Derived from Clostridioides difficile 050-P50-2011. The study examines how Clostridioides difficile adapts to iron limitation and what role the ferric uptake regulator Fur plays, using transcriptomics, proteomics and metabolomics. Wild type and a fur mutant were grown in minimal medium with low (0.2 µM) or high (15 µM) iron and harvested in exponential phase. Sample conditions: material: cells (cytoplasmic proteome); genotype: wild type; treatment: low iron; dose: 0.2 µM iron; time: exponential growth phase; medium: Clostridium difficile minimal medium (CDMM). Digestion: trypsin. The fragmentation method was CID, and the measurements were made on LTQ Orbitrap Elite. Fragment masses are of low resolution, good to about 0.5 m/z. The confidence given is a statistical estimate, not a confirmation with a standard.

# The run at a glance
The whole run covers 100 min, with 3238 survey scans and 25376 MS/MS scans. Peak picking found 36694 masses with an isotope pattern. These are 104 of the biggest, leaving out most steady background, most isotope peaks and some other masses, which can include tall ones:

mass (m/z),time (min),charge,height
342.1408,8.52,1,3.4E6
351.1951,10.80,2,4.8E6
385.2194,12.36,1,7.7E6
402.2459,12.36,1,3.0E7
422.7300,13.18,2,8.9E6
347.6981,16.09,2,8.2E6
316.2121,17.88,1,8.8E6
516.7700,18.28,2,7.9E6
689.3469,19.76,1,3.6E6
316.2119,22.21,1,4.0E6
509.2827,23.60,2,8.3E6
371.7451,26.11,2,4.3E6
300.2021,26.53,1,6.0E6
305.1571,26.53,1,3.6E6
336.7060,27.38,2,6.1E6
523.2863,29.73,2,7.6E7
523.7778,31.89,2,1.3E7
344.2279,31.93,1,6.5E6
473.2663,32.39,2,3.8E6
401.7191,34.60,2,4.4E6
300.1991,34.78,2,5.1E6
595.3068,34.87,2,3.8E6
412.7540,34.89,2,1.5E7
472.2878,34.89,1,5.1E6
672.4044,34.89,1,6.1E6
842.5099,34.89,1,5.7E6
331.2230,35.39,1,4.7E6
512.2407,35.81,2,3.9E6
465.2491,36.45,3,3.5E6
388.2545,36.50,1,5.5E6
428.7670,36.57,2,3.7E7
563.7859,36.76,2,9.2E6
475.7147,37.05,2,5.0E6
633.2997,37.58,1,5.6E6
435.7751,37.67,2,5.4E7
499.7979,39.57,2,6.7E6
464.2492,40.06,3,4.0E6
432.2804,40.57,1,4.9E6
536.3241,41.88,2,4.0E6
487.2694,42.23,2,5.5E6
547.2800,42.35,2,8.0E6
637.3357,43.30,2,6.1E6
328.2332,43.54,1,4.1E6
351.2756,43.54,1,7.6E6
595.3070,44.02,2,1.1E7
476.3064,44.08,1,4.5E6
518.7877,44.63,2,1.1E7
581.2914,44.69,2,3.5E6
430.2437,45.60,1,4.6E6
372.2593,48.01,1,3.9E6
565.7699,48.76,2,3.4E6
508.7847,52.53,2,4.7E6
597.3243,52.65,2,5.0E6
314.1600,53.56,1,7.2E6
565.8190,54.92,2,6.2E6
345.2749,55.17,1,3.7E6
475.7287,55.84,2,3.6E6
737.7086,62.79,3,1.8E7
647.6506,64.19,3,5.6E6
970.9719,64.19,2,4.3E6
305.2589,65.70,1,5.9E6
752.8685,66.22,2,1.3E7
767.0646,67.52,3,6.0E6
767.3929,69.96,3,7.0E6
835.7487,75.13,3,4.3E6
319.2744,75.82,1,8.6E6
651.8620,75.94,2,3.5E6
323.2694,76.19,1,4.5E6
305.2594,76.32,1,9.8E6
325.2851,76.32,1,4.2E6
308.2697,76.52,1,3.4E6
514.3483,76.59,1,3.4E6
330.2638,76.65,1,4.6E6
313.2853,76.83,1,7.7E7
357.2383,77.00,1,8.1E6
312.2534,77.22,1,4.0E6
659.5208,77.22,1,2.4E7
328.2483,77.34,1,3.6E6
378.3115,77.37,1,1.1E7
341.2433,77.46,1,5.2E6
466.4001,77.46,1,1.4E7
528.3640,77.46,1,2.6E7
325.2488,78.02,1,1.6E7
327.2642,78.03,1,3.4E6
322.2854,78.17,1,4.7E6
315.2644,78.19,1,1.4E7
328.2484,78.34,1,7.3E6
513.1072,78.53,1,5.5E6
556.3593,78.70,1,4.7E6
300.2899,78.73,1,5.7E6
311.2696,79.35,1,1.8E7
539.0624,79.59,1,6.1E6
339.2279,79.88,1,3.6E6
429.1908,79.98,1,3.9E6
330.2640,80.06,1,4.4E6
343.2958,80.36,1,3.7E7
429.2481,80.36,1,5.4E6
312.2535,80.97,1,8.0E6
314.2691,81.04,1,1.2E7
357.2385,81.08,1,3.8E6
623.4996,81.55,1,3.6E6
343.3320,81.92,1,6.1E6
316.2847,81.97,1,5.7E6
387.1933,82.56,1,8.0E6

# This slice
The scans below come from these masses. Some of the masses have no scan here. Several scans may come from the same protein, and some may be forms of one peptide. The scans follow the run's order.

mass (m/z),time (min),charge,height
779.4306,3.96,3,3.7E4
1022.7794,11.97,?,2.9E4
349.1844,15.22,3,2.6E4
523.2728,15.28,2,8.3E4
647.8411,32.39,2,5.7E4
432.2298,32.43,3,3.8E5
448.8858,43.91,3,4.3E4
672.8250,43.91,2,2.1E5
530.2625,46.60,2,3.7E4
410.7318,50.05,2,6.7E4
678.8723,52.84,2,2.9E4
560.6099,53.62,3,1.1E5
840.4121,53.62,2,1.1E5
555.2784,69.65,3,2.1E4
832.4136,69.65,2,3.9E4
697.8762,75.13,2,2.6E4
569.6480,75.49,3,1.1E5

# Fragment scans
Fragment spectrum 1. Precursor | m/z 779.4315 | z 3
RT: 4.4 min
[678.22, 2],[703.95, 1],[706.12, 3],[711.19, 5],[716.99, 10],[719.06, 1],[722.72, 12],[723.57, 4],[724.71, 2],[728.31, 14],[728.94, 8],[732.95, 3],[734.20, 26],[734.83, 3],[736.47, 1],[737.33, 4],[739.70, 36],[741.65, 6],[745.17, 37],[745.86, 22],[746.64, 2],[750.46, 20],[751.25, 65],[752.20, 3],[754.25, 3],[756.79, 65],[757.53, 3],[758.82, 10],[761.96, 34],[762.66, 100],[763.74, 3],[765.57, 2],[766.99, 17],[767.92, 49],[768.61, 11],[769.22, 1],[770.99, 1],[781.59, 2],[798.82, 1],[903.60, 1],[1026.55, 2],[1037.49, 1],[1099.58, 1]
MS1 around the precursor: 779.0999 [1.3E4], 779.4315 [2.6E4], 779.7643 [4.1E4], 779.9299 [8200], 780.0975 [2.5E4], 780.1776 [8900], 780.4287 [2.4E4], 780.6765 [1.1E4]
What each peak is: no ion series assigned
Proposed sequence: no confident match

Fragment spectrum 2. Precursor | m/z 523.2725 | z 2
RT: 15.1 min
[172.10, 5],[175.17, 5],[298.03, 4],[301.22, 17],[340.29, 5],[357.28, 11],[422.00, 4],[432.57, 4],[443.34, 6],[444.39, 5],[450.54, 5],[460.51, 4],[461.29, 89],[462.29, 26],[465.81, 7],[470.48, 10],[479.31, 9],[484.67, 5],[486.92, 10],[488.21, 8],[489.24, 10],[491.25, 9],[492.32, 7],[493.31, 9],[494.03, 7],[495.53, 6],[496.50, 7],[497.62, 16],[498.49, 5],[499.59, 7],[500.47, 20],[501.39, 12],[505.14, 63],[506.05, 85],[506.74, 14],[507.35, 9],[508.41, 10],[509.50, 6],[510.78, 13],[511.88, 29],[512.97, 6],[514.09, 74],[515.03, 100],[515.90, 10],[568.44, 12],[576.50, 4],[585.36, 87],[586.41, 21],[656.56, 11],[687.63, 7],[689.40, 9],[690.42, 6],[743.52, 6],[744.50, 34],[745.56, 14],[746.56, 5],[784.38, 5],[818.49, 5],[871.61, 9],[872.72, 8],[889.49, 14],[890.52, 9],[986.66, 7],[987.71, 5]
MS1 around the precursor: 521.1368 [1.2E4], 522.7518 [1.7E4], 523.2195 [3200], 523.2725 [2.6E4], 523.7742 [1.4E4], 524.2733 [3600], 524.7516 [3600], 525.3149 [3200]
What each peak is: 175.17 y(1), 461.29 y(4), 689.40 y(6), 818.49 y(7), 889.49 y(8), 357.28 b(3), 470.48 b(4), 585.36 b(5), 743.52 b(7), 443.34 y(4)-18, 340.29 b(3)-17, 514.09 p-18^2, 462.29 y(4) iso1, 586.41 b(5) iso1, 890.52 y(8) iso1
Proposed sequence: RAEIDASQR
Certainty: 0.99
Source protein: Stage V sporulation protein B (spoVB, A0AAX3H1H7)

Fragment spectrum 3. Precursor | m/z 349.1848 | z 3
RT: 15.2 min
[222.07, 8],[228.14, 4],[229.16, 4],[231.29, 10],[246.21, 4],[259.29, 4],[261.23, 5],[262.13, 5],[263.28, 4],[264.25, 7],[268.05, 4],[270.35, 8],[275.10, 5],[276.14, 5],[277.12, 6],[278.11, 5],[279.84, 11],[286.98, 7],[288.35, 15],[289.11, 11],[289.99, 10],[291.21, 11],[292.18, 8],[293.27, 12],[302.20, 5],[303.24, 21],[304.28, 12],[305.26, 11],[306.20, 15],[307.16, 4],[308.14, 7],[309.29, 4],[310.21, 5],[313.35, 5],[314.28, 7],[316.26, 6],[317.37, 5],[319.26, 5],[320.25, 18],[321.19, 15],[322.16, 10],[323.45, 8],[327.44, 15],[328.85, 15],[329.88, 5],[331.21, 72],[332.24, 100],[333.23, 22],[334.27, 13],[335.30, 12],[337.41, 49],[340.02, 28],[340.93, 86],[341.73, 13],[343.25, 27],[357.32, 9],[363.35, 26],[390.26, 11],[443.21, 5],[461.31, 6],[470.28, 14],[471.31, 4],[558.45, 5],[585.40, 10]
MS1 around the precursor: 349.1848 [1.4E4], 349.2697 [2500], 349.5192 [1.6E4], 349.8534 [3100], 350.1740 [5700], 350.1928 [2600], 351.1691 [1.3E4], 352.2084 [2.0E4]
Same neutral mass as scan 2, in a different charge state and at about the same time. Shared peaks include scan 2's b(3), b(4), b(5) and y(4).
What each peak is: 303.24 y(2), 390.26 y(3), 461.31 y(4), 231.29 y(4)^2, 228.14 b(2), 357.32 b(3), 470.28 b(4), 585.40 b(5), 293.27 b(5)^2, 328.85 b(6)^2, 471.31 b(4) iso1
Proposed sequence: RAEIDASQR
Certainty: 0.95
Source protein: Stage V sporulation protein B (spoVB, A0AAX3H1H7)

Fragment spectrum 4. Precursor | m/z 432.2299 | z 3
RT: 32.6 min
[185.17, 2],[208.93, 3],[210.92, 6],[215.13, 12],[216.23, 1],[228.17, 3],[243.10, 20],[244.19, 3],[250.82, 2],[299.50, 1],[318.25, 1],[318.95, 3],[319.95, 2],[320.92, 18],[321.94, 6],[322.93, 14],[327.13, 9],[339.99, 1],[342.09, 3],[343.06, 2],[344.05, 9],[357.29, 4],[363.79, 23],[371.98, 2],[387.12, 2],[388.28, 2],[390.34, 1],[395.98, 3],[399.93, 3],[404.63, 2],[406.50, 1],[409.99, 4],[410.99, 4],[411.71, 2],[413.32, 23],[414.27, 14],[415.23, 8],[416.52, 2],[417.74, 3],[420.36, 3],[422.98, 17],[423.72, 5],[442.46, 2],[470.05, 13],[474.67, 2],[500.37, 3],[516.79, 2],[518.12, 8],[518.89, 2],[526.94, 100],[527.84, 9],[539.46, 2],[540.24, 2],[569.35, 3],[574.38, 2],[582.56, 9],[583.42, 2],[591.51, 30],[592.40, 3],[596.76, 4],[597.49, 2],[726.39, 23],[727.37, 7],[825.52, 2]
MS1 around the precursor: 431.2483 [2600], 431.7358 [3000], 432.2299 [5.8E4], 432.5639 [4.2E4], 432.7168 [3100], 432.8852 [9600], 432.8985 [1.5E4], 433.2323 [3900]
What each peak is: 500.37 y(4), 726.39 y(6), 363.79 y(6)^2, 413.32 y(7)^2, 470.05 y(8)^2, 526.94 y(9)^2, 591.51 y(10)^2, 243.10 b(2), 357.29 b(3), 569.35 b(5), 582.56 y(10)-18^2, 215.13 a(2), 727.37 y(6) iso1
Proposed sequence: IENLVPEHTSR
Certainty: 0.99
Source protein: Cd(2+)-exporting ATPase (CD630_05910, Q189D2)

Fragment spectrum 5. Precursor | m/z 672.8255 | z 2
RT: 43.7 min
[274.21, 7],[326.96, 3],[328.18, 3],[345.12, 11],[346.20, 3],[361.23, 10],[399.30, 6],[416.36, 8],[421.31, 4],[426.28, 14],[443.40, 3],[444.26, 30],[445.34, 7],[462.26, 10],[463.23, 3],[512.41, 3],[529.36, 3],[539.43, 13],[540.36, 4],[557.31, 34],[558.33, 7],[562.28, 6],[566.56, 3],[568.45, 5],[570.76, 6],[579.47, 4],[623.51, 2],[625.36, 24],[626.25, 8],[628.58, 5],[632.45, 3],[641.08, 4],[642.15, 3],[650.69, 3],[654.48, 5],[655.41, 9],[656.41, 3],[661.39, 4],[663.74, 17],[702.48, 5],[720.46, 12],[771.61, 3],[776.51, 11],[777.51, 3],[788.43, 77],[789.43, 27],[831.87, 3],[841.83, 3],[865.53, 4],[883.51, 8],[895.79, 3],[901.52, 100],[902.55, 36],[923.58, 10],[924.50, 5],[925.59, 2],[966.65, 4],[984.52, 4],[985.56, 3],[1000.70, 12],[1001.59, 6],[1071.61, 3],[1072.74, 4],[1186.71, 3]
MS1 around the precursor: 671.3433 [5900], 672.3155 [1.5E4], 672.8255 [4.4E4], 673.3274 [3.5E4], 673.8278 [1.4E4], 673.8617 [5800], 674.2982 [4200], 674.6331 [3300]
What each peak is: 361.23 y(3), 462.26 y(4), 625.36 y(5), 788.43 y(6), 901.52 y(7), 1000.70 y(8), 1071.61 y(9), 1186.71 y(10), 274.21 b(3), 345.12 b(4), 444.26 b(5), 557.31 b(6), 720.46 b(7), 984.52 b(9), 426.28 b(5)-18, 539.43 b(6)-18, 702.48 b(7)-18, 865.53 b(8)-18, 416.36 a(5), 529.36 a(6), 663.74 p-18^2, 463.23 y(4) iso1, 540.36 b(6)-18 iso1, 558.33 b(6) iso1, 626.25 y(5) iso1, 789.43 y(6) iso1, 902.55 y(7) iso1, 1001.59 y(8) iso1
Proposed sequence: TGDAVIYYTGER
Certainty: 0.99
Source protein: Cd(2+)-exporting ATPase (CD630_05910, Q189D2)

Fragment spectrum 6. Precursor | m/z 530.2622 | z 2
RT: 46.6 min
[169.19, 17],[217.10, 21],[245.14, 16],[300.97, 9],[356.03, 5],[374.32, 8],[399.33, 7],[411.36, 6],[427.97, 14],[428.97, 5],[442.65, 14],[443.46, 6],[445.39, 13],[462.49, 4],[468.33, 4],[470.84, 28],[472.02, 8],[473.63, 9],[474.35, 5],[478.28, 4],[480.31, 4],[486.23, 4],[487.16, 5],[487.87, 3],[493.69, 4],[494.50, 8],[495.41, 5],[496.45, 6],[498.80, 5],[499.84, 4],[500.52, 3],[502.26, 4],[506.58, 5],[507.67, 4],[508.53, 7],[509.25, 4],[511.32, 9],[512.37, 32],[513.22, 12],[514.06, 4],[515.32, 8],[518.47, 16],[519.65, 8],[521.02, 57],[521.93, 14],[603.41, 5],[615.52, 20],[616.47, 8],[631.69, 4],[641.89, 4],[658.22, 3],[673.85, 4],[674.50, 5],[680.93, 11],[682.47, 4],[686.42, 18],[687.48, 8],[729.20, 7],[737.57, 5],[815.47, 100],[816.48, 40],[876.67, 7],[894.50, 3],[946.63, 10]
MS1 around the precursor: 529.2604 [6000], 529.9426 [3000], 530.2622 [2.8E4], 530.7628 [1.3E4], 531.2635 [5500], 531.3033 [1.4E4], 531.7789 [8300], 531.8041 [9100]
What each peak is: 411.36 y(3), 615.52 y(5), 686.42 y(6), 815.47 y(7), 946.63 y(8), 245.14 b(2), 374.32 b(3), 445.39 b(4), 502.26 b(5), 217.10 a(2), 521.02 p-18^2, 616.47 y(5) iso1, 687.48 y(6) iso1, 816.48 y(7) iso1
Proposed sequence: LMEAGFTYK
Certainty: 0.99
Source protein: Stage V sporulation protein B (spoVB, A0AAX3H1H7)

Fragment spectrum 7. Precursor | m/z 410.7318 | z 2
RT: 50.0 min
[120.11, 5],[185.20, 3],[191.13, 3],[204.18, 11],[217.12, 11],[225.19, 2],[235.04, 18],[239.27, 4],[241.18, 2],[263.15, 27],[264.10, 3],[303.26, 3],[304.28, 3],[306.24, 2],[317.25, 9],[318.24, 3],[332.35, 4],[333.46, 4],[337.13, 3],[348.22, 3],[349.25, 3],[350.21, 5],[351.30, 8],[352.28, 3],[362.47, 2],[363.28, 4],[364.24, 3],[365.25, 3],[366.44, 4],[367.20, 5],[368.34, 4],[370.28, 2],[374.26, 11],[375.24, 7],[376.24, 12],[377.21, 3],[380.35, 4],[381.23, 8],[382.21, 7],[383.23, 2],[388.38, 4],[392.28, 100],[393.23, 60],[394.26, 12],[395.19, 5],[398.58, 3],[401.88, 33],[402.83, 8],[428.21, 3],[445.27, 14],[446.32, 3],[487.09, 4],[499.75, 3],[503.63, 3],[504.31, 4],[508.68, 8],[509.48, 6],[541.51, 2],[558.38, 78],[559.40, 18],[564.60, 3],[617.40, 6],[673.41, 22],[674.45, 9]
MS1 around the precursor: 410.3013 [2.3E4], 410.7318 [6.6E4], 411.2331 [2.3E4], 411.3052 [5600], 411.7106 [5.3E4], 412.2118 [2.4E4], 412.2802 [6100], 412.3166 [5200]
What each peak is: 204.18 y(2), 317.25 y(3), 445.27 y(4), 558.38 y(5), 673.41 y(6), 263.15 b(2), 376.24 b(3), 504.31 b(4), 617.40 b(5), 235.04 a(2), 348.22 a(3), 401.88 p-18^2, 377.21 b(3) iso1, 446.32 y(4) iso1, 559.40 y(5) iso1
Proposed sequence: FDLQLGK
Certainty: 0.99
Source protein: Cd(2+)-exporting ATPase (CD630_05910, Q189D2)

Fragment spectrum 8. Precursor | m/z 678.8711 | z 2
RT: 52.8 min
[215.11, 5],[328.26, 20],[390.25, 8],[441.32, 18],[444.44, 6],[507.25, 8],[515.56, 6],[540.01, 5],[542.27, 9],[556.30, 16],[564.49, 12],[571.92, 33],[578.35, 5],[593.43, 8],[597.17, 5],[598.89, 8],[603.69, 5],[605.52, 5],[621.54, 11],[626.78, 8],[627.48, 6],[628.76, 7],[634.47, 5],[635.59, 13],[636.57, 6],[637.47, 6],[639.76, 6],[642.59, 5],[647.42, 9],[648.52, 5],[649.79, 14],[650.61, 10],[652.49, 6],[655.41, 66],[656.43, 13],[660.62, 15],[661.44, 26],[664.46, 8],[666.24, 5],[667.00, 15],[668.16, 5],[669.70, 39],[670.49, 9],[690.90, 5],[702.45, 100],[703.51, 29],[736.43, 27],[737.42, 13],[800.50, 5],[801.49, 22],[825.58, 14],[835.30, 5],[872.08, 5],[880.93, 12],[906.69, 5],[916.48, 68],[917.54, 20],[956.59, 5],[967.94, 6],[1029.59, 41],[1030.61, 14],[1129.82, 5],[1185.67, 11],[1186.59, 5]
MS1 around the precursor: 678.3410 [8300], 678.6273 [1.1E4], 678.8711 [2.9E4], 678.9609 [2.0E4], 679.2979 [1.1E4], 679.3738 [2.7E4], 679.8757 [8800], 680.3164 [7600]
What each peak is: 390.25 y(4), 702.45 y(8), 801.49 y(9), 916.48 y(10), 1029.59 y(11), 515.56 y(11)^2, 571.92 y(12)^2, 621.54 y(13)^2, 215.11 b(2), 328.26 b(3), 441.32 b(4), 556.30 b(5), 655.41 b(6), 637.47 b(6)-18, 627.48 a(6), 669.70 p-18^2, 656.43 b(6) iso1, 703.51 y(8) iso1, 917.54 y(10) iso1, 1030.61 y(11) iso1
Proposed sequence: DVIIDVPSGASVGK
Certainty: 0.99
Source protein: Endolytic murein transglycosylase (mltG, A0A9P3YNY5)

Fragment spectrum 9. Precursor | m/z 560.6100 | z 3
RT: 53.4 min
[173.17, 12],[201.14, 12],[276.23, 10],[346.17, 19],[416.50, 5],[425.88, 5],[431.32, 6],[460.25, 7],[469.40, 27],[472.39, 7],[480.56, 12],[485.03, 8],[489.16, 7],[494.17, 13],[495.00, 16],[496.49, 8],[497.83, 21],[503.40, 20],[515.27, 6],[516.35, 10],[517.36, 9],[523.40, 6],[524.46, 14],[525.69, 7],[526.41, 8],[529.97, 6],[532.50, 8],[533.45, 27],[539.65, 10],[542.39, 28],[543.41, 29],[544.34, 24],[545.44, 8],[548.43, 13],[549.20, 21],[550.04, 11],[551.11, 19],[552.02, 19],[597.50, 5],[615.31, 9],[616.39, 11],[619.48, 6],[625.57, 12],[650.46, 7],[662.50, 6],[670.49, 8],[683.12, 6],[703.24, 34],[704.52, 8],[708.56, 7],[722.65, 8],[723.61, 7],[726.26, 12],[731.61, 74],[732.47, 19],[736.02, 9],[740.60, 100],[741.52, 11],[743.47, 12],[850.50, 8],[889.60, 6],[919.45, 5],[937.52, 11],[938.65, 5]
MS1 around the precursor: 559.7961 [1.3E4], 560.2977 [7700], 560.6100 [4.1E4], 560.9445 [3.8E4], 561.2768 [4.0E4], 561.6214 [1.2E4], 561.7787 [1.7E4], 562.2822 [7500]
What each peak is: 276.23 y(2), 503.40 y(4), 616.39 y(5), 850.50 y(7), 425.88 y(7)^2, 937.52 y(8), 469.40 y(8)^2, 533.45 y(9)^2, 625.57 y(11)^2, 683.12 y(12)^2, 740.60 y(13)^2, 201.14 b(2), 431.32 b(4), 615.31 b(6), 743.47 b(7), 703.24 b(13)^2, 460.25 y(8)-18^2, 731.61 y(13)-18^2, 526.41 b(5)-18, 173.17 a(2), 516.35 a(5), 938.65 y(8) iso1
Proposed sequence: SIDDLAQSM(+15.99)SLNIEK
Certainty: 0.99
Source protein: Cd(2+)-exporting ATPase (CD630_05910, Q189D2)

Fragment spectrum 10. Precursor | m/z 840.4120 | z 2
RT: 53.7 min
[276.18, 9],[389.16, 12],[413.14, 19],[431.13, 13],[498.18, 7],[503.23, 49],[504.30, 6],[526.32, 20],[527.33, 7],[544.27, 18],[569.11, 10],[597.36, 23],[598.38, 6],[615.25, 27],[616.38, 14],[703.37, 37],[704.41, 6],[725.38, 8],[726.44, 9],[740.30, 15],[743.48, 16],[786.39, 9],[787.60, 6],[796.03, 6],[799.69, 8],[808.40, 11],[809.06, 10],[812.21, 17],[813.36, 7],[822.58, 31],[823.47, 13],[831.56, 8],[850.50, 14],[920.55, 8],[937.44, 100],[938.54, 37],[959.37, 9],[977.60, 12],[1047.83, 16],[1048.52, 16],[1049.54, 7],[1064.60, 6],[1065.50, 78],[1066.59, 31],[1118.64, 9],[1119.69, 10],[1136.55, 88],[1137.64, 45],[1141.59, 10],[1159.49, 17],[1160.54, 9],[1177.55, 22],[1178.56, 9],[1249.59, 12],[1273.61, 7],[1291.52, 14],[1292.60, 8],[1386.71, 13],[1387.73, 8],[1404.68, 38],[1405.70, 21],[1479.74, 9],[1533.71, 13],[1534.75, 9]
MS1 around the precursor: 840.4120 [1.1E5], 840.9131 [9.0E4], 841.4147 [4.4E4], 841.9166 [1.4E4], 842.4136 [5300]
The same neutral mass as scan 9, at another charge and at about the same time. Recurring here: scan 9's b(6), b(7), y(2), y(4), y(5), y(7), y(8) and y(13)^2.
What each peak is: 276.18 y(2), 389.16 y(3), 503.23 y(4), 616.38 y(5), 703.37 y(6), 850.50 y(7), 937.44 y(8), 1065.50 y(9), 1136.55 y(10), 1249.59 y(11), 1479.74 y(13), 740.30 y(13)^2, 431.13 b(4), 544.27 b(5), 615.25 b(6), 743.48 b(7), 1064.60 b(10), 1177.55 b(11), 1291.52 b(12), 1404.68 b(13), 1533.71 b(14), 920.55 y(8)-17, 1048.52 y(9)-17, 413.14 b(4)-18, 526.32 b(5)-18, 597.36 b(6)-18, 725.38 b(7)-18, 959.37 b(9)-18, 1159.49 b(11)-18, 1273.61 b(12)-18, 1386.71 b(13)-18, 831.56 p-18^2, 504.30 y(4) iso1, 527.33 b(5)-18 iso1, 704.41 y(6) iso1, 938.54 y(8) iso1, 1049.54 y(9)-17 iso1, 1066.59 y(9) iso1, 1137.64 y(10) iso1, 1178.56 b(11) iso1, 1292.60 b(12) iso1, 1405.70 b(13) iso1, 1534.75 b(14) iso1
Proposed sequence: SIDDLAQSM(+15.99)SLNIEK
Certainty: 0.99
Source protein: Cd(2+)-exporting ATPase (CD630_05910, Q189D2)

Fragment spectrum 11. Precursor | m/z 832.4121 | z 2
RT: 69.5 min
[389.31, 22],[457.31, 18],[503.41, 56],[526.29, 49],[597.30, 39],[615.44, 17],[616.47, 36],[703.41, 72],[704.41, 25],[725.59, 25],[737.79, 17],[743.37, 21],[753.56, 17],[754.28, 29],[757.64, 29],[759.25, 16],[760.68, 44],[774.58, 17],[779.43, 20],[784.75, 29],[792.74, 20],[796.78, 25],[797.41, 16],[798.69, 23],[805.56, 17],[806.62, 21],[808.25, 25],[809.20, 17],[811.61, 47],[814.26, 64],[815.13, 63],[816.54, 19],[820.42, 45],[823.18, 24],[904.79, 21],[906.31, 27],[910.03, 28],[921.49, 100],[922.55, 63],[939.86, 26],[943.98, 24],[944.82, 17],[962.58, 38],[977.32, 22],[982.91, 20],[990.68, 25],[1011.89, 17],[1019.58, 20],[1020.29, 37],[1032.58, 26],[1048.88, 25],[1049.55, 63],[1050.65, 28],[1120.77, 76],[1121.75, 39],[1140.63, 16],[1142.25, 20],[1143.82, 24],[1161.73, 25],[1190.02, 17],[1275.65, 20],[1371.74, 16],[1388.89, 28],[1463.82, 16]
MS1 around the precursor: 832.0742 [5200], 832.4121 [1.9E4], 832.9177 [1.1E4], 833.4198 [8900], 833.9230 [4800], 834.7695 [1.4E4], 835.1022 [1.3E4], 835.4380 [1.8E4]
Against scan 9, the neutral mass is about 16.00 Da lighter. The peaks in common include that scan's b(6), b(7), y(4) and y(5). Shifted by that mass: that scan's y(8) to 921.49.
What each peak is: 389.31 y(3), 503.41 y(4), 616.47 y(5), 703.41 y(6), 921.49 y(8), 1049.55 y(9), 1120.77 y(10), 1463.82 y(13), 615.44 b(6), 743.37 b(7), 1161.73 b(11), 1275.65 b(12), 1388.89 b(13), 816.54 y(7)-18, 1032.58 y(9)-17, 526.29 b(5)-18, 597.30 b(6)-18, 725.59 b(7)-18, 1371.74 b(13)-17, 704.41 y(6) iso1, 922.55 y(8) iso1, 1050.65 y(9) iso1, 1121.75 y(10) iso1
Proposed sequence: SIDDLAQSMSLNIEK
Certainty: 0.99
Source protein: Cd(2+)-exporting ATPase (CD630_05910, Q189D2)

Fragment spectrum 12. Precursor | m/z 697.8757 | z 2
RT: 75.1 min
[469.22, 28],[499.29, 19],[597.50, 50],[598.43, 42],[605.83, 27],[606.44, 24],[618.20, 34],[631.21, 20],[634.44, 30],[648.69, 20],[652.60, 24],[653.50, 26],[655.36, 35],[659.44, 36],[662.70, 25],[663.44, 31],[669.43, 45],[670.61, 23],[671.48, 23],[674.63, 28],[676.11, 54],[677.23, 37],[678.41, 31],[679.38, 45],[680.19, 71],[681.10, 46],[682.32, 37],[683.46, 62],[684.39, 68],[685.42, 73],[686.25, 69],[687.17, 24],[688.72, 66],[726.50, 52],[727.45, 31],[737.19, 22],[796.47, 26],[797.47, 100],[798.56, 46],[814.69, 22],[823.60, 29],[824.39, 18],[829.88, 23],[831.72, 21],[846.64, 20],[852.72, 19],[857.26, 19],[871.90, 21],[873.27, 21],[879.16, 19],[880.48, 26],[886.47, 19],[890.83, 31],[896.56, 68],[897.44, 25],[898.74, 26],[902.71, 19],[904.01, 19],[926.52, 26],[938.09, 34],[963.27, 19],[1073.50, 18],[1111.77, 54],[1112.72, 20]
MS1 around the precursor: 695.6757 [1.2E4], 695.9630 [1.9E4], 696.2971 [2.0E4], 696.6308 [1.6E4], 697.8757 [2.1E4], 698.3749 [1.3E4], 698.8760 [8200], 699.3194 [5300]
What each peak is: 469.22 y(3), 597.50 y(4), 726.50 y(5), 797.47 y(6), 896.56 y(7), 1111.77 y(9), 499.29 b(5), 669.43 b(7), 926.52 b(9), 688.72 p-18^2, 670.61 b(7) iso1, 727.45 y(5) iso1, 897.44 y(7) iso1, 1112.72 y(9) iso1
Proposed sequence: IAVSQVAEQFFR
Certainty: 0.99
Source protein: Stage V sporulation protein B (spoVB, A0AAX3H1H7)

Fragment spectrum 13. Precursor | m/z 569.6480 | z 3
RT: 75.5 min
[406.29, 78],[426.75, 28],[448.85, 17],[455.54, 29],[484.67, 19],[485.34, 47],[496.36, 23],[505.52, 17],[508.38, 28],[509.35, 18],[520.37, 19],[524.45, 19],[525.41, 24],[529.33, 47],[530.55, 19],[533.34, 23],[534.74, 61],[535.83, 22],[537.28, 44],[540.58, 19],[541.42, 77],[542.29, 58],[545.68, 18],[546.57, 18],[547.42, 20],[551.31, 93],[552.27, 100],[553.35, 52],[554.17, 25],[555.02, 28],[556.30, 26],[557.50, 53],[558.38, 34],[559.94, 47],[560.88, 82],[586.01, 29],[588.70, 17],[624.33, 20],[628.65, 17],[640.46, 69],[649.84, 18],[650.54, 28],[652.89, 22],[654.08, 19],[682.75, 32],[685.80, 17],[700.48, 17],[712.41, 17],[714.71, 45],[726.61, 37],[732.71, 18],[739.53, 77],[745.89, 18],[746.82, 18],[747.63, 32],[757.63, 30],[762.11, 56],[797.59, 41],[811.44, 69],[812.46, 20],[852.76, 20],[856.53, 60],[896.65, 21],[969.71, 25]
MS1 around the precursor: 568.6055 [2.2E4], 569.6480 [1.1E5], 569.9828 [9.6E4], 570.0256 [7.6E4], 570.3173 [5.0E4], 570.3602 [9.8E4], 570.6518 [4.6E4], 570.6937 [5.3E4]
What each peak is: 496.36 y(4), 811.44 y(7), 529.33 y(9)^2, 586.01 y(10)^2, 726.61 y(13)^2, 762.11 y(14)^2, 537.28 b(6), 650.54 b(7), 797.59 b(8), 896.65 b(9), 448.85 b(9)^2, 649.84 b(13)^2, 406.29 y(7)^2 or b(5)-18, 812.46 y(7) iso1
Proposed sequence: AIAPALLFVPAM(+15.99)SAYR
Certainty: 0.99
Source protein: Stage V sporulation protein B (spoVB, A0AAX3H1H7)

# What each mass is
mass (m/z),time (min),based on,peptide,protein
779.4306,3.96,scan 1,no label,-
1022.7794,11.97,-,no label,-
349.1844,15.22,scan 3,RAEIDASQR,spoVB
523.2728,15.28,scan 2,RAEIDASQR,spoVB
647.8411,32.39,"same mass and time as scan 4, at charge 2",IENLVPEHTSR,Cd(2+)-exporting ATPase (Q189D2)
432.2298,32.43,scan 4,IENLVPEHTSR,Cd(2+)-exporting ATPase (Q189D2)
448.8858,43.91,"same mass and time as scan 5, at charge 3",TGDAVIYYTGER,Cd(2+)-exporting ATPase (Q189D2)
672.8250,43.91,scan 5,TGDAVIYYTGER,Cd(2+)-exporting ATPase (Q189D2)
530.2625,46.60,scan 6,LMEAGFTYK,spoVB
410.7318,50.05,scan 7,FDLQLGK,Cd(2+)-exporting ATPase (Q189D2)
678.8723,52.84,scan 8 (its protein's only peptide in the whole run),DVIIDVPSGASVGK,mltG (rests on one peptide)
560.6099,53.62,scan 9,SIDDLAQSM(+15.99)SLNIEK,Cd(2+)-exporting ATPase (Q189D2)
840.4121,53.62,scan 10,SIDDLAQSM(+15.99)SLNIEK,Cd(2+)-exporting ATPase (Q189D2)
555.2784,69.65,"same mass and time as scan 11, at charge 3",SIDDLAQSMSLNIEK,Cd(2+)-exporting ATPase (Q189D2)
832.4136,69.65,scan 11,SIDDLAQSMSLNIEK,Cd(2+)-exporting ATPase (Q189D2)
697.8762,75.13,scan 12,IAVSQVAEQFFR,spoVB
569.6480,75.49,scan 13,AIAPALLFVPAM(+15.99)SAYR,spoVB

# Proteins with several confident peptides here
- Scans 2, 3, 6, 12 and 13: 4 peptides of Stage V sporulation protein B (spoVB, A0AAX3H1H7). These scans cover residues 130-145, 157-168, 219-227 and 269-277 of its 537 residues.
- Scans 4, 5, 7, 9, 10 and 11: 4 peptides of Cd(2+)-exporting ATPase (CD630_05910, Q189D2). These scans cover residues 15-21, 49-60, 77-87 and 183-197 of its 699 residues.